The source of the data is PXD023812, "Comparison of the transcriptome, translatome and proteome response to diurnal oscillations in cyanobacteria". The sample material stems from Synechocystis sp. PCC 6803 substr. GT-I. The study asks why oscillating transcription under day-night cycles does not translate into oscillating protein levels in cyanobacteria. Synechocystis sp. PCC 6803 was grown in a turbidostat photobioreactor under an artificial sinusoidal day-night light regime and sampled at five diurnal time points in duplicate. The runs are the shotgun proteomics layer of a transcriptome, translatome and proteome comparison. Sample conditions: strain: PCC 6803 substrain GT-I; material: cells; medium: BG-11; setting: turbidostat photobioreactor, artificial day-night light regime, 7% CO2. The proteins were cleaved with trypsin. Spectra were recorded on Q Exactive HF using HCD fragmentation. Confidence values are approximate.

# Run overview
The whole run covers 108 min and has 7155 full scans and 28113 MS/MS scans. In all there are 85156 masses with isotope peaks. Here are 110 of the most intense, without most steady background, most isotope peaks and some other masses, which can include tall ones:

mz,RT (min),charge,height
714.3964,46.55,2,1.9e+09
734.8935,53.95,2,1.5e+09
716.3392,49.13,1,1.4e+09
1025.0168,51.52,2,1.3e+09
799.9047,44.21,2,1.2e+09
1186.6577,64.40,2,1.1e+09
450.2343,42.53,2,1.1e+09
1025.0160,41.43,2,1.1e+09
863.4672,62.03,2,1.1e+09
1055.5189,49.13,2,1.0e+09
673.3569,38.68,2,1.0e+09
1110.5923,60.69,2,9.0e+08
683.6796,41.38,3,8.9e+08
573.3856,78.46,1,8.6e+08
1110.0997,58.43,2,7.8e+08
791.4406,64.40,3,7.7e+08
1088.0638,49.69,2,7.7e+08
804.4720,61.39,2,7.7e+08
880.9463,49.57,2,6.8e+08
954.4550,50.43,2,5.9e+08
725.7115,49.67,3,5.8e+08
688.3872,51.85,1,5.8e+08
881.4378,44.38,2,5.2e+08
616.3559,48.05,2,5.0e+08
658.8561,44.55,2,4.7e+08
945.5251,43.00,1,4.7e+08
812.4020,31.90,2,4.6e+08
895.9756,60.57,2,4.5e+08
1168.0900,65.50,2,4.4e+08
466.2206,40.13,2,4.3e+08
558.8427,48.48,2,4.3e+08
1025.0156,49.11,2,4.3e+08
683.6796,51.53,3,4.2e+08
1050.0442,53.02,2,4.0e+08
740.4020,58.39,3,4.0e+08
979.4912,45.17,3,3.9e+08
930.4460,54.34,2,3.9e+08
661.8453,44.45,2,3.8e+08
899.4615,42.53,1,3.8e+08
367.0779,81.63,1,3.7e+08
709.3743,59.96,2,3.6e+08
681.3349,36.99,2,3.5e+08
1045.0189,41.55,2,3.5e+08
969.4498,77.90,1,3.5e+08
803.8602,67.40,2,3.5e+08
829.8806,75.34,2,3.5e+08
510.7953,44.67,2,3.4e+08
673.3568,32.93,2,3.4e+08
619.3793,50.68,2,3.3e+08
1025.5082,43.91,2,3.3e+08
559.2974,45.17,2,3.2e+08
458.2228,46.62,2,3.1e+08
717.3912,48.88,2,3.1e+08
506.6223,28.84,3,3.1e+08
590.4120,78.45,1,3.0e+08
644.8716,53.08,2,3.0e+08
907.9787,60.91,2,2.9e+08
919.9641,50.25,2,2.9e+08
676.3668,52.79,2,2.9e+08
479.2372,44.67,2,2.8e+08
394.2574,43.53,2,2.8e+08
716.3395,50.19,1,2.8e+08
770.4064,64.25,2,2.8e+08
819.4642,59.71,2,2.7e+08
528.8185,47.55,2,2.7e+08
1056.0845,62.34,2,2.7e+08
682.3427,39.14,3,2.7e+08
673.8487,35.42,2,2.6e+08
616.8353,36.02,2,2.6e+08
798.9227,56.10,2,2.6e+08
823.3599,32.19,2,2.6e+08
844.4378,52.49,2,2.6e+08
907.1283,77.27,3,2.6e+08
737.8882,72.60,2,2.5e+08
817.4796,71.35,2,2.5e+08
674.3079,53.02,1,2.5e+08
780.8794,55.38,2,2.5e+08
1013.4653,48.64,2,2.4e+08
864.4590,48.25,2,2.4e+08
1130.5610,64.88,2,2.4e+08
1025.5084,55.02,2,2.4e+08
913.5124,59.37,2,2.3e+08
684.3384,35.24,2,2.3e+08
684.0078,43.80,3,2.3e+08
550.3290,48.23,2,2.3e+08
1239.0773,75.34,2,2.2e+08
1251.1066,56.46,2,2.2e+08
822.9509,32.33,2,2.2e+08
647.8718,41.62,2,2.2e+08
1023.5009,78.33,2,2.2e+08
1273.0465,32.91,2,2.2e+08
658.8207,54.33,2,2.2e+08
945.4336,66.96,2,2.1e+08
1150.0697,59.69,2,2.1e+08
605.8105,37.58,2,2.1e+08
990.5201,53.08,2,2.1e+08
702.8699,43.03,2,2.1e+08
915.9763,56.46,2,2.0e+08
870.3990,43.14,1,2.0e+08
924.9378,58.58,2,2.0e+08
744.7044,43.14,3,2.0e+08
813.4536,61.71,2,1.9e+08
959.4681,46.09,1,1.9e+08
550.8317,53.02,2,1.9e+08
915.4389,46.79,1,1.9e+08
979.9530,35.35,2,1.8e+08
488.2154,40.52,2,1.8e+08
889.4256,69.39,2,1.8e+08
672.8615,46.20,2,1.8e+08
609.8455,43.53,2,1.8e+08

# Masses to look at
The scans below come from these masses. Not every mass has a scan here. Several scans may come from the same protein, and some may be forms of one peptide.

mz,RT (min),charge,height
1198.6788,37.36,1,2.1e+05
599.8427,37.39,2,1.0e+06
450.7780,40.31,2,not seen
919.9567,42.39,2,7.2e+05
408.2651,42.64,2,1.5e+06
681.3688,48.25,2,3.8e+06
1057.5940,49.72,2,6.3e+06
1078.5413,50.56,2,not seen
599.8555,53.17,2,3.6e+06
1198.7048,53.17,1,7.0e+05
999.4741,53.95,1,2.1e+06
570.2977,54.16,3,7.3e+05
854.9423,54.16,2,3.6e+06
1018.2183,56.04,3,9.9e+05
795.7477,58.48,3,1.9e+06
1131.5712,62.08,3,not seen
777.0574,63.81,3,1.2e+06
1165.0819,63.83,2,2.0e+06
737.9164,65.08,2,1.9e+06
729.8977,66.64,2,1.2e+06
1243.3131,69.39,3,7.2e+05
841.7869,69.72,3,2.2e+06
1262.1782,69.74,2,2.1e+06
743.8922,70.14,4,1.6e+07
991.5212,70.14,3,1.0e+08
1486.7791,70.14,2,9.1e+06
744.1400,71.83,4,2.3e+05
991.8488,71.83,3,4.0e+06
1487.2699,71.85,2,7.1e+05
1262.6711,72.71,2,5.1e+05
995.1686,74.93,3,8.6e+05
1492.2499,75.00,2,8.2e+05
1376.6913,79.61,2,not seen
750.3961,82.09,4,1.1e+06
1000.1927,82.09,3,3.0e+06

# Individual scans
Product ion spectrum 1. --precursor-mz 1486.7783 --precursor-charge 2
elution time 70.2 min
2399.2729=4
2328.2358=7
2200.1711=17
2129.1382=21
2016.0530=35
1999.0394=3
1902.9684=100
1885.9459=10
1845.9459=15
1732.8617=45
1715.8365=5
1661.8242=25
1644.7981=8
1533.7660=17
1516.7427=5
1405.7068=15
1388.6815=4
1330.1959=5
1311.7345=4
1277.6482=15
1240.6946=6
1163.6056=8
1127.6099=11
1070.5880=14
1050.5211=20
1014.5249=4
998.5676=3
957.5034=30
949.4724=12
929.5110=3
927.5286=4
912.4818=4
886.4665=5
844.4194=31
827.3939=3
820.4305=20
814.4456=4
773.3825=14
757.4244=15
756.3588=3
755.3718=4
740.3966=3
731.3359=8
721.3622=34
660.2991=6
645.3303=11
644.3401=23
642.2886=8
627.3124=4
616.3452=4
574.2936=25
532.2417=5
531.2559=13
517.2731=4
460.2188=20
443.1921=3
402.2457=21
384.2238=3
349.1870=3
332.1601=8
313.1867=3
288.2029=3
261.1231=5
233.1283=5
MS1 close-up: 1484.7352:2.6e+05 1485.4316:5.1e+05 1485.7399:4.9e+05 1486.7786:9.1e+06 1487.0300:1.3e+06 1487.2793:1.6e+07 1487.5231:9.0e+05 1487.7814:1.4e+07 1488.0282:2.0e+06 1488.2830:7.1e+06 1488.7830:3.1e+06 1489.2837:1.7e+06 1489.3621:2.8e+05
Leading candidate: IAEPYAQALIGLAQQQNLTEVFGDNLR (99%)
Fragment assignments: 233.1283 internal PY-CO; 261.1231 internal PY; 288.2029 y2; 313.1867 internal QAL; 332.1601 internal PYA; 384.2238 internal AQAL; 402.2457 y3; 460.2188 internal PYAQ; 517.2731 y4; 531.2559 internal PYAQA; 627.3124 b6-H2O; 644.3401 internal PYAQAL; 645.3303 b6; 721.3622 y6; 755.3718 b7-H2O; 756.3588 b7-NH3; 773.3825 b7; 820.4305 y7; 827.3939 b8-NH3; 844.4194 b8; 929.5110 a9; 949.4724 y8; 957.5034 b9; 1050.5211 y9; 1070.5880 b10; 1127.6099 b11; 1163.6056 y10; 1240.6946 b12; 1277.6482 y11; 1311.7345 b13; 1330.1959 y24 2+; 1388.6815 y12-NH3; 1405.7068 y12; 1516.7427 y13-NH3; 1533.7660 y13; 1644.7981 y14-NH3; 1661.8242 y14; 1715.8365 y15-NH3; 1732.8617 y15; 1845.9459 y16; 1885.9459 y17-NH3; 1902.9684 y17; 1999.0394 y18-NH3; 2016.0530 y18; 2129.1382 y19; 2200.1711 y20; 2328.2358 y21; 2399.2729 b22

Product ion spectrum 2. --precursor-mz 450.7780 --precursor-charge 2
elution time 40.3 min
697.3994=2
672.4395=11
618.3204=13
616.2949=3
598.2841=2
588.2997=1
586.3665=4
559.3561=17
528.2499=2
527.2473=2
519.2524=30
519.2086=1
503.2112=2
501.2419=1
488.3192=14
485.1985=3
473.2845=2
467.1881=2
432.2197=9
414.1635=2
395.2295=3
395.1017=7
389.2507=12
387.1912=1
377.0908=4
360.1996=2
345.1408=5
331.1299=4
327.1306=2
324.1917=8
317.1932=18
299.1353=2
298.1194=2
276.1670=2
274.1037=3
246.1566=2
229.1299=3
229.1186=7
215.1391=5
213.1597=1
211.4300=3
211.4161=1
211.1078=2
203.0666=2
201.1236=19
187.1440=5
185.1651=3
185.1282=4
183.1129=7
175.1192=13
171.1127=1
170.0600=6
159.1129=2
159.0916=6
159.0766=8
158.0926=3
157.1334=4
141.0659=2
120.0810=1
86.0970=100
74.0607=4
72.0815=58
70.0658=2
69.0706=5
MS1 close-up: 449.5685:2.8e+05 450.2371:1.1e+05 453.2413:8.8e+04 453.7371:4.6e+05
Leading candidate: EVLAVLTR (99%)
Fragment assignments: 72.0815 V immonium; 74.0607 T immonium; 86.0970 L/I immonium; 157.1334 internal LA-CO; 158.0926 y1-NH3; 171.1127 internal AV; 175.1192 y1; 185.1282 internal LA; 185.1651 internal VL-CO; 187.1440 internal LT-CO; 201.1236 a2; 211.1078 b2-H2O; 213.1597 internal VL; 215.1391 internal LT; 229.1186 b2; 276.1670 y2; 324.1917 b3-H2O; 389.2507 y3; 395.2295 b4-H2O; 488.3192 y4; 559.3561 y5; 672.4395 y6

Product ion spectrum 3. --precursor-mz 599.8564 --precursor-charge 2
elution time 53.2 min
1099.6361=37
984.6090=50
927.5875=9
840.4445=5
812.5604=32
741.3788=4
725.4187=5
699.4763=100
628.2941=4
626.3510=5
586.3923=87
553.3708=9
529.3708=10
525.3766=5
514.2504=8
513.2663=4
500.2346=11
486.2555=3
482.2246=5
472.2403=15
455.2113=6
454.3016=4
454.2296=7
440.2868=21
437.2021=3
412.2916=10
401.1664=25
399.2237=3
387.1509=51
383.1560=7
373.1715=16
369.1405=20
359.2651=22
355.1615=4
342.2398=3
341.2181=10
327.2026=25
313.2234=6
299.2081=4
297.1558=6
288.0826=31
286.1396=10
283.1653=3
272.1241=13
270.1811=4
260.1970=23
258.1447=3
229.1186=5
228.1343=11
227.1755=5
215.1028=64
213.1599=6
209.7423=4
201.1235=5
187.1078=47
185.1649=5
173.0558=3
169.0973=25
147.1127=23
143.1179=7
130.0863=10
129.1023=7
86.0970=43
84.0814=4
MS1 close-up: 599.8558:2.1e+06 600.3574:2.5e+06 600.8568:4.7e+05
Leading candidate: VDGDILGGIVIK (99%)
Fragment assignments: 84.0814 K-NH3 immonium; 86.0970 L/I immonium; 129.1023 y1-H2O; 130.0863 y1-NH3; 147.1127 y1; 173.0558 internal DG; 185.1649 internal IV-CO; 187.1078 a2; 201.1235 internal DI-CO; 213.1599 internal IV; 215.1028 b2; 227.1755 internal IL; 228.1343 internal LGG; 229.1186 internal DI; 260.1970 y2; 270.1811 internal GIV; 272.1241 b3; 286.1396 internal GDI; 288.0826 internal DGD; 327.2026 internal GGIV; 341.2181 internal ILGG; 342.2398 y3-NH3; 359.2651 y3; 369.1405 b4-H2O; 387.1509 b4; 399.2237 internal GDIL; 401.1664 internal DGDI; 472.2403 a5; 482.2246 b5-H2O; 500.2346 b5; 529.3708 y5; 586.3923 y6; 699.4763 y7; 812.5604 y8; 840.4445 b9; 927.5875 y9; 984.6090 y10; 1099.6361 y11

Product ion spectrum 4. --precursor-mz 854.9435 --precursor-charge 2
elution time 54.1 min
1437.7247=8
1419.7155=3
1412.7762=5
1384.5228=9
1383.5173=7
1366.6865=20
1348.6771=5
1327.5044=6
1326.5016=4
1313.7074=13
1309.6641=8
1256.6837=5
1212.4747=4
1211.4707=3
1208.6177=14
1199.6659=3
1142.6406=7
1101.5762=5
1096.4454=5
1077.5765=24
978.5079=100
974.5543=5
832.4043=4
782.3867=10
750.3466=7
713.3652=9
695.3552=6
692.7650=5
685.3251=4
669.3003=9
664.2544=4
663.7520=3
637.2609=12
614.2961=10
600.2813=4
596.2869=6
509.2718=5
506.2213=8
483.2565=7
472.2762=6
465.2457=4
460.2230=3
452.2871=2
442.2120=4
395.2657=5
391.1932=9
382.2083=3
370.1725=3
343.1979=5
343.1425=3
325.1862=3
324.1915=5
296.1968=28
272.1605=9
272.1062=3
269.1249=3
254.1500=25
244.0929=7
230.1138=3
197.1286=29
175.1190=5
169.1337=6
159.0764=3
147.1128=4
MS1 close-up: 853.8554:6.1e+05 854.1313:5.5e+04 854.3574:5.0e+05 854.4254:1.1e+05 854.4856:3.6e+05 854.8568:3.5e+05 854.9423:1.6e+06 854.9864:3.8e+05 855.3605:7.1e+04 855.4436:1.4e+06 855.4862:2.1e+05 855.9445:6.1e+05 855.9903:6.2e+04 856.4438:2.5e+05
Leading candidate: GTIAGTMVPVLC[Carbamidomethyl]GSAFK (99%)
Fragment assignments: 147.1128 y1; 159.0764 b2; 169.1337 internal VP-CO; 197.1286 internal VP; 230.1138 internal AGT; 254.1500 b3-H2O; 272.1605 b3; 296.1968 internal VPV; 325.1862 b4-H2O; 343.1979 b4; 382.2083 b5-H2O; 483.2565 b6-H2O; 509.2718 y5; 614.2961 b7-H2O; 669.3003 y6; 713.3652 b8-H2O; 782.3867 y7; 978.5079 y9; 1077.5765 y10; 1208.6177 y11; 1309.6641 y12; 1348.6771 y13-H2O; 1366.6865 y13; 1419.7155 y14-H2O; 1437.7247 y14

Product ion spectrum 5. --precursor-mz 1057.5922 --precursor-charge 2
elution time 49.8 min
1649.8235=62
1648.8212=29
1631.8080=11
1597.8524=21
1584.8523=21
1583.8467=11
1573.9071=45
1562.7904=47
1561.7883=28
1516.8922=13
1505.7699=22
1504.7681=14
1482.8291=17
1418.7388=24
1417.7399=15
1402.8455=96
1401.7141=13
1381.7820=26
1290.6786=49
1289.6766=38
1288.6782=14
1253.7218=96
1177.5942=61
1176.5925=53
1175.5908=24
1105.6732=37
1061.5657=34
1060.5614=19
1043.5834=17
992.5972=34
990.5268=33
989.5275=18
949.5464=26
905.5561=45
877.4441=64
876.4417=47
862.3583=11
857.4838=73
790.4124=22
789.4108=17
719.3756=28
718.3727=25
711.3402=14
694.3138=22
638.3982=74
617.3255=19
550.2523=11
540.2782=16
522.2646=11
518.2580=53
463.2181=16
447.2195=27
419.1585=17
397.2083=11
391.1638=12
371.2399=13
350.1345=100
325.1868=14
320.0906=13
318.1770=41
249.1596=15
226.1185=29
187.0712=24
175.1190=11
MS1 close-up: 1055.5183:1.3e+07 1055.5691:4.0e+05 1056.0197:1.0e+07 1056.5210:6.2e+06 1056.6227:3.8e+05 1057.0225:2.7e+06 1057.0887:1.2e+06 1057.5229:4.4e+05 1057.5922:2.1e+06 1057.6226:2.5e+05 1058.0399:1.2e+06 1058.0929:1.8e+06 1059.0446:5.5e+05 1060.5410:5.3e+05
Leading candidate: GASPQVGNPSILSPAVPVAPVR isolated at M+1 (90%)
Fragment assignments: 175.1190 y1; 325.1868 internal PQV; 371.2399 y3; 522.2646 b6-H2O; 540.2782 b6; 638.3982 y6; 694.3138 b8-NH3; 711.3402 b8; 905.5561 y9; 949.5464 y19 2+; 992.5972 y10; 1105.6732 y11; 1402.8455 y14; 1516.8922 y15; 1573.9071 y16

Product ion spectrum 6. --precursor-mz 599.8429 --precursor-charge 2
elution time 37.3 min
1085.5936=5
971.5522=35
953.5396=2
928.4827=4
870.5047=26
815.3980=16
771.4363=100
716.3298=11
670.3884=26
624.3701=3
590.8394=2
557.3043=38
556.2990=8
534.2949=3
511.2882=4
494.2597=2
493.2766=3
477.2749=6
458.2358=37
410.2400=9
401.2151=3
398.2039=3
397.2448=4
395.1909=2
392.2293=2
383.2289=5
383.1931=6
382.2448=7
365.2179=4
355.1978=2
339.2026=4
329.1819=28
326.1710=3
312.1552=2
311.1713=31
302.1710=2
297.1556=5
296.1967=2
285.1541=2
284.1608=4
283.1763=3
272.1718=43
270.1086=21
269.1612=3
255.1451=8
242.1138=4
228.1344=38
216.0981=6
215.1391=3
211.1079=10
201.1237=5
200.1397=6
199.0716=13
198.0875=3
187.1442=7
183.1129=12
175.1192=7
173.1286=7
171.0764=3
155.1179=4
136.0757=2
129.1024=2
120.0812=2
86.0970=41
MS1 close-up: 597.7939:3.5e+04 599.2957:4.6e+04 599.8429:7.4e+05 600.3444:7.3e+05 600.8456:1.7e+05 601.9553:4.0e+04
Leading candidate: LNTVTLVGEPR (99%)
Fragment assignments: 86.0970 L/I immonium; 173.1286 internal TV-CO; 175.1192 y1; 183.1129 internal TV-H2O; 187.1442 internal TL-CO; 198.0875 internal NT-H2O; 200.1397 a2; 201.1237 internal TV; 211.1079 b2-NH3; 215.1391 internal TL; 216.0981 internal NT; 228.1344 b2; 255.1451 y2-NH3; 272.1718 y2; 284.1608 internal TVT-H2O; 302.1710 internal TVT; 311.1713 b3-H2O; 312.1552 b3-NH3; 329.1819 b3; 383.1931 internal VGEP; 401.2151 y3; 410.2400 b4-H2O; 458.2358 y4; 477.2749 y9-H2O 2+; 511.2882 b5-H2O; 534.2949 y10-H2O 2+; 557.3043 y5; 590.8394 p-H2O 2+; 624.3701 b6-H2O; 670.3884 y6; 771.4363 y7; 870.5047 y8; 953.5396 y9-H2O; 971.5522 y9; 1085.5936 y10

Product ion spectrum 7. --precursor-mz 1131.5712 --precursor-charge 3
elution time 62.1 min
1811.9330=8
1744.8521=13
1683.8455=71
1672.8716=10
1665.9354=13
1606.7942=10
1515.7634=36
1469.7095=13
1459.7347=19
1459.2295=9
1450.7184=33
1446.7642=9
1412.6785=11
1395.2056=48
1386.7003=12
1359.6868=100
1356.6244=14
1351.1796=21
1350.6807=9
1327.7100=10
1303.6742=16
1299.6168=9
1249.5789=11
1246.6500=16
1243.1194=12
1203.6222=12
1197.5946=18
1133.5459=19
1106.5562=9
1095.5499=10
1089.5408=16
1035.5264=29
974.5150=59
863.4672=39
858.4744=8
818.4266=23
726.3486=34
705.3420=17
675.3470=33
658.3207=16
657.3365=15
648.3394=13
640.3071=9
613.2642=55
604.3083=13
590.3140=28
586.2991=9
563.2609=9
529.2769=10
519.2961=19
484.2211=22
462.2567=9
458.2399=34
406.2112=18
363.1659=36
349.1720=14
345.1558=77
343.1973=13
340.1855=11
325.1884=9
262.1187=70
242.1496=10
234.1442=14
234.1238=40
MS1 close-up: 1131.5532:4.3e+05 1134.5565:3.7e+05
Leading candidate: NFTLQAPNLGFYNTKPAPDTLDGVLDQIDSK (99%)
Fragment assignments: 234.1238 a2; 234.1442 y2; 242.1496 internal LQ; 262.1187 b2; 325.1884 internal PNL; 343.1973 internal TLQ; 345.1558 b3-H2O; 349.1720 y3; 363.1659 b3; 458.2399 b4-H2O; 462.2567 y4; 529.2769 internal PNLGF; 586.2991 b5-H2O; 590.3140 y5; 604.3083 b5; 657.3365 b6-H2O; 658.3207 b6-NH3; 675.3470 b6; 705.3420 y6; 818.4266 y7; 974.5150 y9; 1089.5408 y10; 1095.5499 y20 2+; 1197.5946 y22 2+; 1203.6222 b11; 1303.6742 y12; 1350.6807 y25-H2O 2+; 1351.1796 y25-NH3 2+; 1359.6868 y25 2+; 1386.7003 y26-NH3 2+; 1395.2056 y26 2+; 1450.7184 y27-NH3 2+; 1459.2295 y27 2+; 1459.7347 y27 2+ iso1; 1515.7634 y14; 1683.8455 y16; 1811.9330 y17

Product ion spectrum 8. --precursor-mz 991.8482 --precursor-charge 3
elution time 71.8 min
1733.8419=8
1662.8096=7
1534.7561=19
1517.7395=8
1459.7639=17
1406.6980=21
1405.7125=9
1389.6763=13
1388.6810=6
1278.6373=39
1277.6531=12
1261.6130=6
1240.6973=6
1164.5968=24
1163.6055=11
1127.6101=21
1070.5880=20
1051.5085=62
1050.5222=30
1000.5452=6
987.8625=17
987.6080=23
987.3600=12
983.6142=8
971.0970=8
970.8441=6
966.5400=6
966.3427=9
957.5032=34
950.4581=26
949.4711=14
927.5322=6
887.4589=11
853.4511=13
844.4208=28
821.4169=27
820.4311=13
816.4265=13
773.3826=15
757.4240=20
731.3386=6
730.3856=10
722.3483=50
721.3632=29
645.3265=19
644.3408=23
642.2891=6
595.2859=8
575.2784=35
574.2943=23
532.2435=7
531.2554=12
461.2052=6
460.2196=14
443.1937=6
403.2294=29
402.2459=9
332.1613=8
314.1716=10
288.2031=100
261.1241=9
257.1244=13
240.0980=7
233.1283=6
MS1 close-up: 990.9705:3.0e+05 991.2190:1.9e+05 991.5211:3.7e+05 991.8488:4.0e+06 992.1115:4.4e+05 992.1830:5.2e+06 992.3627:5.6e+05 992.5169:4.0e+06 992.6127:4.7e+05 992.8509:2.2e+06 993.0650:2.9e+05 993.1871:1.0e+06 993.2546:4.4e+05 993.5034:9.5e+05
Relative to scan 1, the neutral mass is about 0.98 Da heavier. Shared peaks include that scan's b6, b7, b8, b9, b10, b11, b12 and y2. Shifted by that mass: that scan's y3 to 403.2294, y6 to 722.3483, y7 to 821.4169, y8 to 950.4581, y9 to 1051.5085.
Leading candidate: IAEPYAQALIGLAQQQNLTEVFGDN[Deamidated]LR (99%)
Fragment assignments: 233.1283 internal PY-CO; 257.1244 internal QQ; 261.1241 internal PY; 288.2031 y2; 314.1716 b3; 332.1613 internal PYA; 403.2294 y3; 460.2196 internal PYAQ; 461.2052 internal AEPY; 531.2554 internal PYAQA; 574.2943 b5; 575.2784 y5; 644.3408 internal PYAQAL; 645.3265 b6; 722.3483 y6; 773.3826 b7; 816.4265 a8; 821.4169 y7; 844.4208 b8; 887.4589 y24 3+; 950.4581 y8; 957.5032 b9; 1051.5085 y9; 1070.5880 b10; 1127.6101 b11; 1164.5968 y10; 1240.6973 b12; 1261.6130 y11-NH3; 1278.6373 y11; 1388.6810 y12-H2O; 1389.6763 y12-NH3; 1406.6980 y12; 1517.7395 y13-NH3; 1534.7561 y13; 1662.8096 y14; 1733.8419 y15

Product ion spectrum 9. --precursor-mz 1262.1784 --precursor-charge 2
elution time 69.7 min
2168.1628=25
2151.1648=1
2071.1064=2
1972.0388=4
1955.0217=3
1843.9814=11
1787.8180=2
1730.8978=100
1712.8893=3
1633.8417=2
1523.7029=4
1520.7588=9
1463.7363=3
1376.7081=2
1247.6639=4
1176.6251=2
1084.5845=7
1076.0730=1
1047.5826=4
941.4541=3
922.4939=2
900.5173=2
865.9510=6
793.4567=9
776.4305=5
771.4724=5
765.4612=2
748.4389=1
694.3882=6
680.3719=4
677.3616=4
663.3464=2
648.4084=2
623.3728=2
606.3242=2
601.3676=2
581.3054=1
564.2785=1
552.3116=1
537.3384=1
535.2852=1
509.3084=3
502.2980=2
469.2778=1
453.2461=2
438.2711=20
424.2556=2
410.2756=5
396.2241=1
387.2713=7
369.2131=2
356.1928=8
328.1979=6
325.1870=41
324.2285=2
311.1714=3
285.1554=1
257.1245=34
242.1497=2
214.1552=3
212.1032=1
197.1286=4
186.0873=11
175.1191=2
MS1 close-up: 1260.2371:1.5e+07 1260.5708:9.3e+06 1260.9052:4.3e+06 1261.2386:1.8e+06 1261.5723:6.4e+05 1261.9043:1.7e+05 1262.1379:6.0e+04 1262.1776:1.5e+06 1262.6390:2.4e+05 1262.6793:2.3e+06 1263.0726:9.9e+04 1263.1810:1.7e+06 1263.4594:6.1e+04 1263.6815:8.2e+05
Leading candidate: ANAVPVQIPIGSEAEFEGIVDLVR (99%)
Fragment assignments: 175.1191 y1; 186.0873 b2; 197.1286 internal VP; 214.1552 internal QI-CO; 242.1497 internal QI; 257.1245 b3; 285.1554 internal NAV; 324.2285 internal IPI; 325.1870 internal PVQ; 328.1979 a4; 356.1928 b4; 387.2713 y3; 424.2556 internal VPVQ; 438.2711 internal PVQI; 453.2461 b5; 502.2980 y4; 535.2852 b6-NH3; 552.3116 b6; 601.3676 y5; 648.4084 internal PVQIPI; 663.3464 b7-NH3; 680.3719 b7; 765.4612 a8; 771.4724 y7; 776.4305 b8-NH3; 793.4567 b8; 865.9510 y16 2+; 900.5173 y8; 922.4939 y17 2+; 1047.5826 y9; 1076.0730 y20-NH3 2+; 1084.5845 y20 2+; 1176.6251 y10; 1247.6639 y11; 1376.7081 y12; 1463.7363 y13; 1520.7588 y14; 1633.8417 y15; 1712.8893 y16-H2O; 1730.8978 y16; 1843.9814 y17; 1955.0217 y18-NH3; 1972.0388 y18; 2071.1064 y19; 2168.1628 y20

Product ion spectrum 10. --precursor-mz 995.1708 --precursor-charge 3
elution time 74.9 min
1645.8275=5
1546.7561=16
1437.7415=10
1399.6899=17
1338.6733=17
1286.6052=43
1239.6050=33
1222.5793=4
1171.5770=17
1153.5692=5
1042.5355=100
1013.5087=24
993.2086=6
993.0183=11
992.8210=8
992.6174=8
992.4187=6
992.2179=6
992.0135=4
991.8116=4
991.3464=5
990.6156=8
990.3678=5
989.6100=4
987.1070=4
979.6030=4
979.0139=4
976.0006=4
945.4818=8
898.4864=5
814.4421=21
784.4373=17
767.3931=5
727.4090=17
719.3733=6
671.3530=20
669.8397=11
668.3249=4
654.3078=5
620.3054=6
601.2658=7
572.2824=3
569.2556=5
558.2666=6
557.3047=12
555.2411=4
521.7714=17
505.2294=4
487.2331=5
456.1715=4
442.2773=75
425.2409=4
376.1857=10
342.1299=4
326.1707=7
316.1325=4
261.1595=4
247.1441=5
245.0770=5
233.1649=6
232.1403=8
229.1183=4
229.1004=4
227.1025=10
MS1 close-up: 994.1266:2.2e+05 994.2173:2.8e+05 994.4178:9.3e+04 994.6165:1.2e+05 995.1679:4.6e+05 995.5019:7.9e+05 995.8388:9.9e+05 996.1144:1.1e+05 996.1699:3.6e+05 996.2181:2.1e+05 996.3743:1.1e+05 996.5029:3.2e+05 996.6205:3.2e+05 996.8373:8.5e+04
Leading candidate: VGMAQALINDPEVVFLDEPMSGLDPLGR (99%)
Fragment assignments: 227.1025 internal PE; 229.1004 internal PM; 229.1183 internal EV; 232.1403 y2; 233.1649 internal FL-CO; 245.0770 internal DE; 247.1441 internal VF; 261.1595 internal FL; 316.1325 internal PMS; 326.1707 internal PEV; 342.1299 internal DPE; 376.1857 internal FLD; 425.2409 internal PEVV; 442.2773 y4; 456.1715 internal NDPE; 487.2331 b5; 505.2294 internal FLDE; 521.7714 y10 2+; 557.3047 y5; 558.2666 b6; 601.2658 internal PMSGLD; 671.3530 b7; 727.4090 y7; 784.4373 b8; 814.4421 y8; 898.4864 b9; 945.4818 y9; 1013.5087 b10; 1042.5355 y10; 1153.5692 y11-H2O; 1171.5770 y11; 1222.5793 b12-NH3; 1239.6050 b12; 1286.6052 y12; 1338.6733 b13; 1399.6899 y13; 1437.7415 b14; 1546.7561 y14; 1645.8275 y15

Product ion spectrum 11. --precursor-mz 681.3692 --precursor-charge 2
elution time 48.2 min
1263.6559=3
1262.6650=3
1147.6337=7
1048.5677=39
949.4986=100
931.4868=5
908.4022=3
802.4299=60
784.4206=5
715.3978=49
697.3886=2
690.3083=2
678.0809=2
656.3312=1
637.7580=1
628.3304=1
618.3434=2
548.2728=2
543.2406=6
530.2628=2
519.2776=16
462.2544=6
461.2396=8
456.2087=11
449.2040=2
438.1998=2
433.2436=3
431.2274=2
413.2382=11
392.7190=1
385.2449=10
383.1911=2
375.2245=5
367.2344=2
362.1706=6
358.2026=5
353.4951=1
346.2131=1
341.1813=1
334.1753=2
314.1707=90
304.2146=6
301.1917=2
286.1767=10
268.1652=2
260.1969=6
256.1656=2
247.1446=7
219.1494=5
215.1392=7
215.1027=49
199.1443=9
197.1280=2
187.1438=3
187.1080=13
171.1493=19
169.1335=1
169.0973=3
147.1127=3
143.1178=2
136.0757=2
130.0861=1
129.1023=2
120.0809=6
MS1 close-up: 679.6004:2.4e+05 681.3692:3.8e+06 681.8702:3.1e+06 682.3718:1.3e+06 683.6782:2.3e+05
Leading candidate: VDVVFSPVGSDLK (99%)
Fragment assignments: 120.0809 F immonium; 129.1023 y1-H2O; 130.0861 y1-NH3; 147.1127 y1; 169.1335 internal PV-CO; 171.1493 internal VV-CO; 187.1080 a2; 197.1280 internal PV; 199.1443 internal VV; 215.1027 b2; 219.1494 internal VF-CO; 247.1446 internal VF; 260.1969 y2; 286.1767 a3; 314.1707 b3; 334.1753 internal VFS; 341.1813 internal SPVG; 346.2131 internal VVF; 358.2026 y7 2+; 375.2245 y3; 385.2449 a4; 413.2382 b4; 431.2274 internal VFSP; 433.2436 internal VVFS; 456.2087 internal PVGSD; 461.2396 internal DVVF; 462.2544 y4; 519.2776 y5; 618.3434 y6; 697.3886 y7-H2O; 715.3978 y7; 784.4206 y8-H2O; 802.4299 y8; 931.4868 y9-H2O; 949.4986 y9; 1048.5677 y10; 1147.6337 y11; 1262.6650 y12

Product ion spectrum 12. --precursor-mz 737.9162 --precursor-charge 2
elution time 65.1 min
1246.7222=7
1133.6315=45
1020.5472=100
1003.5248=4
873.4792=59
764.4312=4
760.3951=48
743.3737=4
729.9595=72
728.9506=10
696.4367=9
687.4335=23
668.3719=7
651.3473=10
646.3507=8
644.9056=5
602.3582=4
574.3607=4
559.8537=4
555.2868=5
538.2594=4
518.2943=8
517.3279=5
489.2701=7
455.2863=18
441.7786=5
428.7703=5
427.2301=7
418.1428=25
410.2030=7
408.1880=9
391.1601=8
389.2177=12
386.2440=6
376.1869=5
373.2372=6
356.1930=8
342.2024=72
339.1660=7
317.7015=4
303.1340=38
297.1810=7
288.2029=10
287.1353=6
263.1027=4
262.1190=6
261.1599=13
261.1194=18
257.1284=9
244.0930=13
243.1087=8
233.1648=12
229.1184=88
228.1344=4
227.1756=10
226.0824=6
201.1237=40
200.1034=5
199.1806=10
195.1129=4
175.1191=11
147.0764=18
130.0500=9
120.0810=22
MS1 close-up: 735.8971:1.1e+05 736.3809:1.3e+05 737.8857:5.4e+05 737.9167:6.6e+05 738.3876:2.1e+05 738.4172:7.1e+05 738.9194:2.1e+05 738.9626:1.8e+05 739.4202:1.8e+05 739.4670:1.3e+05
Leading candidate: DLLLFINQTELR (99%)
Fragment assignments: 120.0810 F immonium; 175.1191 y1; 199.1806 internal LL-CO; 201.1237 a2; 227.1756 internal LL; 228.1344 internal IN; 229.1184 b2; 233.1648 internal LF-CO; 243.1087 internal NQ; 261.1599 internal LF; 288.2029 y2; 342.2024 b3; 356.1930 internal INQ; 455.2863 b4; 518.2943 y4; 574.3607 a5; 602.3582 b5; 646.3507 y5; 743.3737 y6-NH3; 760.3951 y6; 873.4792 y7; 1003.5248 y8-NH3; 1020.5472 y8; 1133.6315 y9; 1246.7222 y10

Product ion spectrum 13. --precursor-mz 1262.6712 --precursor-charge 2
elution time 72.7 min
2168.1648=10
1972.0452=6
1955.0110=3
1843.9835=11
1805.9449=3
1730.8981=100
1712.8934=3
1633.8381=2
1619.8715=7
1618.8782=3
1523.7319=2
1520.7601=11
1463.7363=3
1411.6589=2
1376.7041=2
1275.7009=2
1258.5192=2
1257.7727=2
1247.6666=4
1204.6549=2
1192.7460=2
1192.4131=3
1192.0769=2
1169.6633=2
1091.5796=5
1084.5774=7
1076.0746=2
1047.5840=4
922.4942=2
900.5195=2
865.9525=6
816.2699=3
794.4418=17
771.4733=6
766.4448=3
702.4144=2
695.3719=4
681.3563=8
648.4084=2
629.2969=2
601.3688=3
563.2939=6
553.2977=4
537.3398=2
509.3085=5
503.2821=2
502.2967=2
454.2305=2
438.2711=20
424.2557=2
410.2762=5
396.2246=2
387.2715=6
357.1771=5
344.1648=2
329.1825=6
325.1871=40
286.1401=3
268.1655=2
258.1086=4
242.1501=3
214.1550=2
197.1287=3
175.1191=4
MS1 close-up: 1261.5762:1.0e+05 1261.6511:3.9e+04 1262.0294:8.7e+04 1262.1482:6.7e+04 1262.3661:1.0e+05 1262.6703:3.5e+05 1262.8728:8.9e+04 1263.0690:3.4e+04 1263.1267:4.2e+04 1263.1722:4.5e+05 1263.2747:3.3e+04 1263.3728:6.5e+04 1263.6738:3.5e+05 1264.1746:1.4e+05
Compared with scan 9, this peptide measures about 0.99 Da heavier. Recurring here: scan 9's y15, y16, y16 2+, y17, y17 2+, y18, y20 and y20 2+. Moved by the same mass: scan 9's b3 to 258.1086, b4 to 357.1771, b5 to 454.2305, b6 to 553.2977, b7 to 681.3563.
Leading candidate: AN[Deamidated]AVPVQIPIGSEAEFEGIVDLVR (95%)
Fragment assignments: 175.1191 y1; 197.1287 internal VP; 214.1550 internal QI-CO; 242.1501 internal QI; 258.1086 b3; 268.1655 internal AVP; 286.1401 internal N[Deamidated]AV; 325.1871 internal PVQ; 329.1825 a4; 357.1771 b4; 387.2715 y3; 424.2557 internal VPVQ; 438.2711 internal PVQI; 454.2305 b5; 502.2967 y4; 553.2977 b6; 601.3688 y5; 648.4084 internal PVQIPI; 681.3563 b7; 766.4448 a8; 771.4733 y7; 794.4418 b8; 865.9525 y16 2+; 900.5195 y8; 922.4942 y17 2+; 1047.5840 y9; 1076.0746 y20-NH3 2+; 1084.5774 y20 2+; 1247.6666 y11; 1376.7041 y12; 1463.7363 y13; 1520.7601 y14; 1633.8381 y15; 1712.8934 y16-H2O; 1730.8981 y16; 1843.9835 y17; 1955.0110 y18-NH3; 1972.0452 y18; 2168.1648 y20

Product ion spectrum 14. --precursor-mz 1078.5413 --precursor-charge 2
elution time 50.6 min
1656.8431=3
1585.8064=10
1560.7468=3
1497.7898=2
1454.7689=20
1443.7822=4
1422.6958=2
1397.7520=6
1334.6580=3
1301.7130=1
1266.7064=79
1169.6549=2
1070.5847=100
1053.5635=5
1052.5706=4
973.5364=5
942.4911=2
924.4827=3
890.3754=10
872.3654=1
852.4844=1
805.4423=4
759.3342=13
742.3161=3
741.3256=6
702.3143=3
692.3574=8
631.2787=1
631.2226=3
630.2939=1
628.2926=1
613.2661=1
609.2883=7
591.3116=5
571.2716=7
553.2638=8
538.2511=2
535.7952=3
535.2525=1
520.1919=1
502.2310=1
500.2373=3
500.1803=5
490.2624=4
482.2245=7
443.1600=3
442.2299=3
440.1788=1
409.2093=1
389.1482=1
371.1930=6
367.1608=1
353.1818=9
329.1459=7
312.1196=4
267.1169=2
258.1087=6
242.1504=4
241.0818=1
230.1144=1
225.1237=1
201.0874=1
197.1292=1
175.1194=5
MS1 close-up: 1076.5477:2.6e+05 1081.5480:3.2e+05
Leading candidate: ELQEAMGMPVPPALTTSQQK (99%)
Fragment assignments: 197.1292 internal PV; 201.0874 internal EA; 225.1237 b2-H2O; 230.1144 internal QE-CO; 242.1504 internal LQ; 258.1087 internal QE; 329.1459 internal QEA; 353.1818 b3-H2O; 371.1930 b3; 389.1482 internal EAMG; 442.2299 internal LQEA; 482.2245 b4-H2O; 490.2624 y4; 500.2373 b4; 535.7952 y10 2+; 553.2638 b5-H2O; 571.2716 b5; 591.3116 y5; 692.3574 y6; 702.3143 b6; 741.3256 b7-H2O; 759.3342 b7; 805.4423 y7; 872.3654 b8-H2O; 890.3754 b8; 973.5364 y9; 1052.5706 y10-H2O; 1053.5635 y10-NH3; 1070.5847 y10; 1169.6549 y11; 1266.7064 y12; 1397.7520 y13; 1454.7689 y14; 1585.8064 y15; 1656.8431 y16

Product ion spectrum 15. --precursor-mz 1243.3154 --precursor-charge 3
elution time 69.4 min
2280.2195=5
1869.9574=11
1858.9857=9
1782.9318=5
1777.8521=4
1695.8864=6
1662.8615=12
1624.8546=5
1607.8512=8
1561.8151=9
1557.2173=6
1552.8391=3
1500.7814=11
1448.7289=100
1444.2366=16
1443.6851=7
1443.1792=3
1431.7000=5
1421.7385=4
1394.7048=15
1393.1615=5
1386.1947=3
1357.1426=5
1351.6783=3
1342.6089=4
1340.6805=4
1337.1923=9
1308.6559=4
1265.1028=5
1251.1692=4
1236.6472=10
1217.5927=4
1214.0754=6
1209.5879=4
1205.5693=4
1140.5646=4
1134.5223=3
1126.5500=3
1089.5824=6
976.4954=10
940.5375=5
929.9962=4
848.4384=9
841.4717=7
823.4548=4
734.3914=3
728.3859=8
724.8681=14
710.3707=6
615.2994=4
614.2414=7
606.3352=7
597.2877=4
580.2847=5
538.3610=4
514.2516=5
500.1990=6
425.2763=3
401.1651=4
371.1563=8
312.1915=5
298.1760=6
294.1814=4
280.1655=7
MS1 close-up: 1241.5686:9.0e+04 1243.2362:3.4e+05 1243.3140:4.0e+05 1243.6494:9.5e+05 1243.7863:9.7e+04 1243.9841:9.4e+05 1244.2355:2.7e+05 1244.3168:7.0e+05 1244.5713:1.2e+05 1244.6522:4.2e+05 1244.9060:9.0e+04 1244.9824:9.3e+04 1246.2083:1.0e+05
Leading candidate: TSDPITLLVN[Deamidated]GDRQIASSPVTLPDFLQNQGFNLR (99%)
Fragment assignments: 280.1655 internal PVT-H2O; 294.1814 internal PIT-H2O; 298.1760 internal PVT; 312.1915 internal PIT; 401.1651 b4; 425.2763 internal PITL; 514.2516 b5; 538.3610 internal PITLL; 597.2877 b6-H2O; 606.3352 y5; 615.2994 b6; 710.3707 b7-H2O; 724.8681 y12 2+; 728.3859 b7; 734.3914 y6; 823.4548 b8-H2O; 841.4717 b8; 848.4384 y7; 929.9962 y16 2+; 940.5375 b9; 976.4954 y8; 1089.5824 y9; 1236.6472 y10; 1251.1692 y22 2+; 1337.1923 y24 2+; 1351.6783 y11; 1386.1947 y25-NH3 2+; 1394.7048 y25 2+; 1431.7000 y12-NH3; 1444.2366 y26 2+; 1448.7289 y12; 1500.7814 y27 2+; 1561.8151 y13; 1607.8512 y29 2+; 1624.8546 b15; 1662.8615 y14; 1695.8864 b16; 1782.9318 b17; 1858.9857 y16; 1869.9574 b18; 2280.2195 b22

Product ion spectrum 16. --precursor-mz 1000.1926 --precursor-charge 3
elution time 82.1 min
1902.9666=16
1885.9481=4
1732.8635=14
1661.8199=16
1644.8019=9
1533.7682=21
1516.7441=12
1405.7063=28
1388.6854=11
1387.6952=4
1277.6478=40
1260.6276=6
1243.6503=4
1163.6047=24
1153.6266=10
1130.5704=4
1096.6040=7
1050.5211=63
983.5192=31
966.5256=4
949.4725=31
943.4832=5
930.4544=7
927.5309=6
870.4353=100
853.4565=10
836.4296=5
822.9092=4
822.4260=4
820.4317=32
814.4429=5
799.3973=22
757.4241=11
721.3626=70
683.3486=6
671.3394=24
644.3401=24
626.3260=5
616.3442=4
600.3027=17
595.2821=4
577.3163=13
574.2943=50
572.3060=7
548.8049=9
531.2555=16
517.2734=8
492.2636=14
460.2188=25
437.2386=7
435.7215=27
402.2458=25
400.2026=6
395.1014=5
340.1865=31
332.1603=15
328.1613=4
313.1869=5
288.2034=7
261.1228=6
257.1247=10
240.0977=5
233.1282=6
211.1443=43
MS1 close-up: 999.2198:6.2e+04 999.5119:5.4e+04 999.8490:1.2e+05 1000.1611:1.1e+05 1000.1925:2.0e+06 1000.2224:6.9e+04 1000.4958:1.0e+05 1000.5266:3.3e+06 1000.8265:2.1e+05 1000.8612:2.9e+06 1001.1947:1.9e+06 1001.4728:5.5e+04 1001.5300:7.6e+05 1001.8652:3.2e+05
Compared with scan 1, the neutral mass is about 26.01 Da heavier. Shared peaks include that scan's y9, y10, y11, y12, y13, y14, y15 and y17. Shifted by that mass: that scan's b6 to 671.3394, b7 to 799.3973, b8 to 870.4353, b9 to 983.5192, b10 to 1096.6040.
Leading candidate: [Delta:H(2)C(2)]-IAEPYAQALIGLAQQQNLTEVFGDNLR (85%)
Fragment assignments: 211.1443 b2; 233.1282 internal PY-CO; 257.1247 internal QQ; 261.1228 internal PY; 288.2034 y2; 313.1869 internal QAL; 328.1613 internal AQQ; 332.1603 internal PYA; 340.1865 b3; 402.2458 y3; 437.2386 b4; 460.2188 internal PYAQ; 517.2734 y4; 531.2555 internal PYAQA; 572.3060 a5; 574.2943 y5; 600.3027 b5; 644.3401 internal PYAQAL; 671.3394 b6; 721.3626 y6; 799.3973 b7; 820.4317 y7; 822.9092 y14-NH3 2+; 870.4353 b8; 949.4725 y8; 983.5192 b9; 1050.5211 y9; 1096.6040 b10; 1153.6266 b11; 1163.6047 y10; 1260.6276 y11-NH3; 1277.6478 y11; 1387.6952 y12-H2O; 1388.6854 y12-NH3; 1405.7063 y12; 1516.7441 y13-NH3; 1533.7682 y13; 1644.8019 y14-NH3; 1661.8199 y14; 1732.8635 y15; 1885.9481 y17-NH3; 1902.9666 y17

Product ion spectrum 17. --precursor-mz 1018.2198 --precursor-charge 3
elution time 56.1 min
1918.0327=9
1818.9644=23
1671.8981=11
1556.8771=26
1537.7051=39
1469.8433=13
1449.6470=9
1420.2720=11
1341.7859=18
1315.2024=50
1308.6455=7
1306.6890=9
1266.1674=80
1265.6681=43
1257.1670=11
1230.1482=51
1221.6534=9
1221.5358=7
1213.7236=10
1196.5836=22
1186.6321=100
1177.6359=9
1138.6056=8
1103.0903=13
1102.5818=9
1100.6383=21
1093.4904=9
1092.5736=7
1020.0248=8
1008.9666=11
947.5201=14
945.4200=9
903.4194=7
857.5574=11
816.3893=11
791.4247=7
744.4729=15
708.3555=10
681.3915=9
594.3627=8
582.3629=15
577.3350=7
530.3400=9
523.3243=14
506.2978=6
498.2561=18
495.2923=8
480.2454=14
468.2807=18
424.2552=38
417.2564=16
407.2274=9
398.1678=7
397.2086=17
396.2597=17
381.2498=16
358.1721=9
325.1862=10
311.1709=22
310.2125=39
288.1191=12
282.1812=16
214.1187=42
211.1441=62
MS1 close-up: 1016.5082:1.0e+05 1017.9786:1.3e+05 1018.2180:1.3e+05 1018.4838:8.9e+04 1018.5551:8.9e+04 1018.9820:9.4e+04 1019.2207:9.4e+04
Leading candidate: VNPIVASPAGTQVFDSGAGAINEITLINKR (98%)
Fragment assignments: 211.1441 internal PI; 214.1187 b2; 310.2125 internal PIV; 311.1709 b3; 325.1862 internal NPI; 358.1721 internal AGTQ; 381.2498 internal PIVA; 396.2597 a4; 407.2274 b4-NH3; 417.2564 y3; 424.2552 b4; 468.2807 internal PIVAS; 506.2978 b5-NH3; 523.3243 b5; 530.3400 y4; 577.3350 b6-NH3; 594.3627 b6; 681.3915 b7; 744.4729 y6; 857.5574 y7; 1100.6383 y9; 1102.5818 y21 2+; 1103.0903 y21 2+ iso1; 1177.6359 y23-H2O 2+; 1186.6321 y23 2+; 1213.7236 y10; 1230.1482 y24 2+; 1265.6681 y25 2+; 1266.1674 y25 2+ iso1; 1306.6890 y26-NH3 2+; 1315.2024 y26 2+; 1341.7859 y12; 1420.2720 y28 2+; 1469.8433 y14; 1556.8771 y15; 1671.8981 y16; 1818.9644 y17; 1918.0327 y18

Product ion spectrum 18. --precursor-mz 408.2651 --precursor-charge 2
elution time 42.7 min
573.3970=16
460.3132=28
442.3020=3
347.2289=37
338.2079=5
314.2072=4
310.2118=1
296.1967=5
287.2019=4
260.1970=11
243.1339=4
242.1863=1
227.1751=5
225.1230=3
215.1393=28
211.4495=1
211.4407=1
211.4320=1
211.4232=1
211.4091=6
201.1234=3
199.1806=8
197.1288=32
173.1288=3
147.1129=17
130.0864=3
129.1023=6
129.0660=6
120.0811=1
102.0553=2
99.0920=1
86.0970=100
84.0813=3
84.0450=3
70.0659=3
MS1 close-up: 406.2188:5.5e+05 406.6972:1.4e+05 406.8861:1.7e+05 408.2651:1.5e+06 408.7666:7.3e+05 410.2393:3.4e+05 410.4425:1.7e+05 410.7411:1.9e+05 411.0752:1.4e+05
Leading candidate: EIILSLK (99%)
Fragment assignments: 84.0450 E-H2O immonium; 84.0813 K-NH3 immonium; 86.0970 L/I immonium; 102.0553 a1; 129.1023 y1-H2O; 130.0864 y1-NH3; 147.1129 y1; 173.1288 internal LS-CO; 199.1806 internal II-CO; 201.1234 internal LS; 215.1393 a2; 225.1230 b2-H2O; 227.1751 internal II; 242.1863 y2-H2O; 243.1339 b2; 260.1970 y2; 287.2019 y5 2+; 296.1967 internal ILS-H2O; 314.2072 internal ILS; 338.2079 b3-H2O; 347.2289 y3; 442.3020 y4-H2O; 460.3132 y4; 573.3970 y5

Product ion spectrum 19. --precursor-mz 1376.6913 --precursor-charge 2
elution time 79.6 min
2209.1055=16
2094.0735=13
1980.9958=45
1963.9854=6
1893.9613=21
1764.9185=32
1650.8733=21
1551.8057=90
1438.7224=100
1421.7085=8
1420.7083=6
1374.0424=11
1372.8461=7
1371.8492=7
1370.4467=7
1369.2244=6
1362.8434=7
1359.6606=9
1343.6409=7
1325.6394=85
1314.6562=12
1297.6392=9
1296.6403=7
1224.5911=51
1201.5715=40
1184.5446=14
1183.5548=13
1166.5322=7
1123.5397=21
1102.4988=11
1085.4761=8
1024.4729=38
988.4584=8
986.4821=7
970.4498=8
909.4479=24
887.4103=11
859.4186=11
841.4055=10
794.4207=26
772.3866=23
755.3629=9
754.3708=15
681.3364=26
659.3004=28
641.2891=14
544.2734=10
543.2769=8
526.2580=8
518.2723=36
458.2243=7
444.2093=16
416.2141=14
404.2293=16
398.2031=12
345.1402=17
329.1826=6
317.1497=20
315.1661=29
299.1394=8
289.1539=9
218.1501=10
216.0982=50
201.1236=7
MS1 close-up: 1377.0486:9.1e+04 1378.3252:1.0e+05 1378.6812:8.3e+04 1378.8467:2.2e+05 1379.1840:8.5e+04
Leading candidate: SQVTQDLSENVILTTVDDLYNWAK (99%)
Fragment assignments: 201.1236 y2-NH3; 216.0982 b2; 218.1501 y2; 315.1661 b3; 329.1826 internal QVT; 345.1402 internal TQD; 398.2031 b4-H2O; 404.2293 y3; 416.2141 b4; 444.2093 internal VTQD; 458.2243 internal TQDL; 518.2723 y4; 526.2580 b5-H2O; 544.2734 b5; 641.2891 b6-H2O; 659.3004 b6; 681.3364 y5; 754.3708 b7-H2O; 755.3629 b7-NH3; 772.3866 b7; 794.4207 y6; 841.4055 b8-H2O; 859.4186 b8; 909.4479 y7; 970.4498 b9-H2O; 988.4584 b9; 1024.4729 y8; 1085.4761 b10-NH3; 1102.4988 b10; 1123.5397 y9; 1183.5548 b11-H2O; 1184.5446 b11-NH3; 1201.5715 b11; 1224.5911 y10; 1296.6403 b12-H2O; 1297.6392 b12-NH3; 1314.6562 b12; 1325.6394 y11; 1420.7083 y12-H2O; 1421.7085 y12-NH3; 1438.7224 y12; 1551.8057 y13; 1650.8733 y14; 1764.9185 y15; 1893.9613 y16; 1980.9958 y17; 2094.0735 y18; 2209.1055 y19

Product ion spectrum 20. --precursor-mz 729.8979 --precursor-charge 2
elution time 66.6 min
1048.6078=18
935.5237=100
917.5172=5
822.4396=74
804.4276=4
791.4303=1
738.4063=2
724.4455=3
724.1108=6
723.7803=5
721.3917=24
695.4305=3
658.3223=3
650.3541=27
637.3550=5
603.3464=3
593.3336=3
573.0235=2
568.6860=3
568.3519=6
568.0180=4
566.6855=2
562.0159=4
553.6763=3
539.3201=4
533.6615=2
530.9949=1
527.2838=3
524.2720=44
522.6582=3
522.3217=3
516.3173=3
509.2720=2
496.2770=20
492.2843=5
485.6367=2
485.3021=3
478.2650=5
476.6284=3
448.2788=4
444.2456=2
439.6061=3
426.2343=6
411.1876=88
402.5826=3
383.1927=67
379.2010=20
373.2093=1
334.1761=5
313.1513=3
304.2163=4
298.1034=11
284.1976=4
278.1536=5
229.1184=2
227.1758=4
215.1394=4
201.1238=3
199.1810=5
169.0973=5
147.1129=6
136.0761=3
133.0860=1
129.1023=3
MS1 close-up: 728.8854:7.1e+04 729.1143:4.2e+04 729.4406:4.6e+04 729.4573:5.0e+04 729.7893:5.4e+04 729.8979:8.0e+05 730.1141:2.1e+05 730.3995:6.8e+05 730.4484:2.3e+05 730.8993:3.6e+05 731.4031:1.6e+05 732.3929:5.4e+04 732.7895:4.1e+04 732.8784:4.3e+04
Leading candidate: [Gln->pyro-Glu]-QADLIITAGTITMK (99%)
Fragment assignments: 129.1023 y1-H2O; 147.1129 y1; 199.1810 internal LI-CO; 201.1238 internal DL-CO; 215.1394 internal IT; 227.1758 internal LI; 229.1184 internal DL; 278.1536 y2; 298.1034 b3; 373.2093 internal GTIT; 379.2010 y3; 383.1927 a4; 411.1876 b4; 492.2843 y4; 496.2770 a5; 524.2720 b5; 593.3336 y5; 637.3550 b6; 650.3541 y6; 721.3917 y7; 738.4063 b7; 791.4303 b8-H2O; 804.4276 y8-H2O; 822.4396 y8; 917.5172 y9-H2O; 935.5237 y9; 1048.6078 y10

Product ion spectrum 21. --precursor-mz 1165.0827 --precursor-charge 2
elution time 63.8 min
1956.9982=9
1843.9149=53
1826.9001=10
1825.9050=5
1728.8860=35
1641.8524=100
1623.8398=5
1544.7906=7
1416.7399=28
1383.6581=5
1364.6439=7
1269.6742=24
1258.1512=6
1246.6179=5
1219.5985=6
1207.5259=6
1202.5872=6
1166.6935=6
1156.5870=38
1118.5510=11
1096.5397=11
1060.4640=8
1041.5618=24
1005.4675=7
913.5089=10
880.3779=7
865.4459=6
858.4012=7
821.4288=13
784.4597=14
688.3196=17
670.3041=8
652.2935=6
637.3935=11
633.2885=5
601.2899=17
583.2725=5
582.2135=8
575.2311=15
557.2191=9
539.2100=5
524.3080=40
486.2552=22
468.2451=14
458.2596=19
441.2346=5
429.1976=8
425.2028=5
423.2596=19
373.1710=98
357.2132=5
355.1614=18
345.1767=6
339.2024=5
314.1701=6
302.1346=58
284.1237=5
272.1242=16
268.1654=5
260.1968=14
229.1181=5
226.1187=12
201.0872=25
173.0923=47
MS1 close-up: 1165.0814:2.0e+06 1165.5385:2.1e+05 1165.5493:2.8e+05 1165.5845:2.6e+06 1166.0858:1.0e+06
Leading candidate: TAEAIDSPQFLDQEFITYIK (99%)
Fragment assignments: 173.0923 b2; 201.0872 internal AE; 226.1187 internal PQ; 229.1181 internal ID; 260.1968 y2; 272.1242 internal AEA; 284.1237 b3-H2O; 302.1346 b3; 314.1701 internal EAI; 345.1767 a4; 355.1614 b4-H2O; 373.1710 b4; 423.2596 y3; 429.1976 internal EAID; 458.2596 a5; 468.2451 b5-H2O; 486.2552 b5; 524.3080 y4; 583.2725 b6-H2O; 637.3935 y5; 670.3041 b7-H2O; 688.3196 b7; 784.4597 y6; 821.4288 y13 2+; 913.5089 y7; 1041.5618 y8; 1156.5870 y9; 1269.6742 y10; 1416.7399 y11; 1544.7906 y12; 1623.8398 y13-H2O; 1641.8524 y13; 1728.8860 y14; 1825.9050 y15-H2O; 1826.9001 y15-NH3; 1843.9149 y15; 1956.9982 y16

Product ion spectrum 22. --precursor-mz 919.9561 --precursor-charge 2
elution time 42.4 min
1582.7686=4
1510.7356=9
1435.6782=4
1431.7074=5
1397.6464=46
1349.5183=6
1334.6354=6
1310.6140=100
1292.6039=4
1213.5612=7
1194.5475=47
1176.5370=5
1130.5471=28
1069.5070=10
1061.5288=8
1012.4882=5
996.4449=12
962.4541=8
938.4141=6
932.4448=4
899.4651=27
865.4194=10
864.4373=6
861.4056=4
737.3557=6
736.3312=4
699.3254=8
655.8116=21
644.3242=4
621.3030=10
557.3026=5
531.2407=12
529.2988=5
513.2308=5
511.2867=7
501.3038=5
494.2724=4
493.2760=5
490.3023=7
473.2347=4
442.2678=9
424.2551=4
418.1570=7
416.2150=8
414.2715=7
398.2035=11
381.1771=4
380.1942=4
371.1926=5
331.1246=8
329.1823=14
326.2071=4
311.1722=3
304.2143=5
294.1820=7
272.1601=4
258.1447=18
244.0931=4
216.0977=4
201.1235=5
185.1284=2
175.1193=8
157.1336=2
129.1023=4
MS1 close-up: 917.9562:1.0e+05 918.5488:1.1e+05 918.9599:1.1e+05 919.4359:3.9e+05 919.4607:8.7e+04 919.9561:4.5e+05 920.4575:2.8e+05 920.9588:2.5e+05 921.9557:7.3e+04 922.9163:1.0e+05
Leading candidate: TGVALSPGSGFGAGGEGYVR (99%)
Fragment assignments: 157.1336 internal AL-CO; 175.1193 y1; 185.1284 internal AL; 201.1235 internal LS; 244.0931 internal GGE; 258.1447 b3; 272.1601 internal ALS; 311.1722 b4-H2O; 329.1823 b4; 414.2715 a5; 424.2551 b5-H2O; 442.2678 b5; 494.2724 y4; 501.3038 a6; 511.2867 b6-H2O; 529.2988 b6; 655.8116 y14 2+; 699.3254 y15 2+; 737.3557 y7; 865.4194 y9; 1012.4882 y10; 1069.5070 y11; 1213.5612 y13; 1292.6039 y14-H2O; 1310.6140 y14; 1397.6464 y15; 1510.7356 y16

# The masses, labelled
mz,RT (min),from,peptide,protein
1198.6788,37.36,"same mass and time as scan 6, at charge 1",LNTVTLVGEPR,gspD
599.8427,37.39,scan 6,LNTVTLVGEPR,gspD
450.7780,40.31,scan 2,EVLAVLTR,gspD
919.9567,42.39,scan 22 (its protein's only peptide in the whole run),TGVALSPGSGFGAGGEGYVR,Aspartate transaminase (P72859) (rests on one peptide)
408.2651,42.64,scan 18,EIILSLK,sll0415
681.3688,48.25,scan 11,VDVVFSPVGSDLK,hoxY
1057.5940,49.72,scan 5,GASPQVGNPSILSPAVPVAPVR isolated at M+1,gspD
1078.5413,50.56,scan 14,ELQEAMGMPVPPALTTSQQK,ndhK1
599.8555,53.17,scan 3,VDGDILGGIVIK,atpH
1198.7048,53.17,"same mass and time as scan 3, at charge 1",VDGDILGGIVIK,atpH
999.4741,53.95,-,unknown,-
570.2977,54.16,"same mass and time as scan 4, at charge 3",GTIAGTMVPVLC[Carbamidomethyl]GSAFK,fusB
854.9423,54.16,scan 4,GTIAGTMVPVLC[Carbamidomethyl]GSAFK,fusB
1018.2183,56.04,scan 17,VNPIVASPAGTQVFDSGAGAINEITLINKR,gspD
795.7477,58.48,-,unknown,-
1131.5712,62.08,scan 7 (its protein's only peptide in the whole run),NFTLQAPNLGFYNTKPAPDTLDGVLDQIDSK,Slr1773 protein (P72768) (rests on one peptide)
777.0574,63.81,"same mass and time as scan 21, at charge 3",TAEAIDSPQFLDQEFITYIK,Slr0209 protein (Q55782)
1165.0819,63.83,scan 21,TAEAIDSPQFLDQEFITYIK,Slr0209 protein (Q55782)
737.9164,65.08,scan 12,DLLLFINQTELR,Slr0209 protein (Q55782)
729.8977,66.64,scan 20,[Gln->pyro-Glu]-QADLIITAGTITMK,ndhK1
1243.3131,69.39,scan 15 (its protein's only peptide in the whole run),TSDPITLLVN[Deamidated]GDRQIASSPVTLPDFLQNQGFNLR,ycf40 (rests on one peptide)
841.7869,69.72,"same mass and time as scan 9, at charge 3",ANAVPVQIPIGSEAEFEGIVDLVR,fusB
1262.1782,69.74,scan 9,ANAVPVQIPIGSEAEFEGIVDLVR,fusB
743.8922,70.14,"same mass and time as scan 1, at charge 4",IAEPYAQALIGLAQQQNLTEVFGDNLR,atpH
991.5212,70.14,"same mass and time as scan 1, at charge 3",IAEPYAQALIGLAQQQNLTEVFGDNLR,atpH
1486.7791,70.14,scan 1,IAEPYAQALIGLAQQQNLTEVFGDNLR,atpH
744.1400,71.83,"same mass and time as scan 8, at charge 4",IAEPYAQALIGLAQQQNLTEVFGDN[Deamidated]LR,atpH
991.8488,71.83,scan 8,IAEPYAQALIGLAQQQNLTEVFGDN[Deamidated]LR,atpH
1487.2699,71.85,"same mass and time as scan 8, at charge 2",IAEPYAQALIGLAQQQNLTEVFGDN[Deamidated]LR,atpH
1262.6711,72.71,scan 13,AN[Deamidated]AVPVQIPIGSEAEFEGIVDLVR,fusB
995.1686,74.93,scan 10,VGMAQALINDPEVVFLDEPMSGLDPLGR,sll0415
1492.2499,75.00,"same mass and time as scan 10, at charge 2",VGMAQALINDPEVVFLDEPMSGLDPLGR,sll0415
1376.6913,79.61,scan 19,SQVTQDLSENVILTTVDDLYNWAK,ndhK1
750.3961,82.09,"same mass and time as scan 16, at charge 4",[Delta:H(2)C(2)]-IAEPYAQALIGLAQQQNLTEVFGDNLR,atpH
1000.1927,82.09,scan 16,[Delta:H(2)C(2)]-IAEPYAQALIGLAQQQNLTEVFGDNLR,atpH

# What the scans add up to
- Scans 1, 3, 8 and 16: 2 peptides of ATP synthase subunit delta (atpH, P27180). These scans cover residues 10-36 and 149-160 of its 185 residues.
- Scans 2, 5, 6 and 17: 4 peptides of General secretion pathway protein D (gspD, P74189). These scans cover residues 162-183, 228-235, 397-407 and 657-686 of its 785 residues.
- Scans 4, 9 and 13: 2 peptides of Elongation factor G 2 (fusB, P74228). These scans cover residues 157-180 and 247-263 of its 691 residues.
- Scans 10 and 18: 2 peptides of Uncharacterized ABC transporter ATP-binding protein sll0415 (sll0415, P22040). These scans cover residues 194-221 and 226-232 of its 354 residues.
- Scans 12 and 21: 2 peptides of Slr0209 protein (slr0209, Q55782). These scans cover residues 63-82 and 112-123 of its 348 residues.
- Scans 14, 19 and 20: 3 peptides of NAD(P)H-quinone oxidoreductase subunit K 1 (ndhK1, P19050). These scans cover residues 26-49, 90-103 and 223-242 of its 248 residues.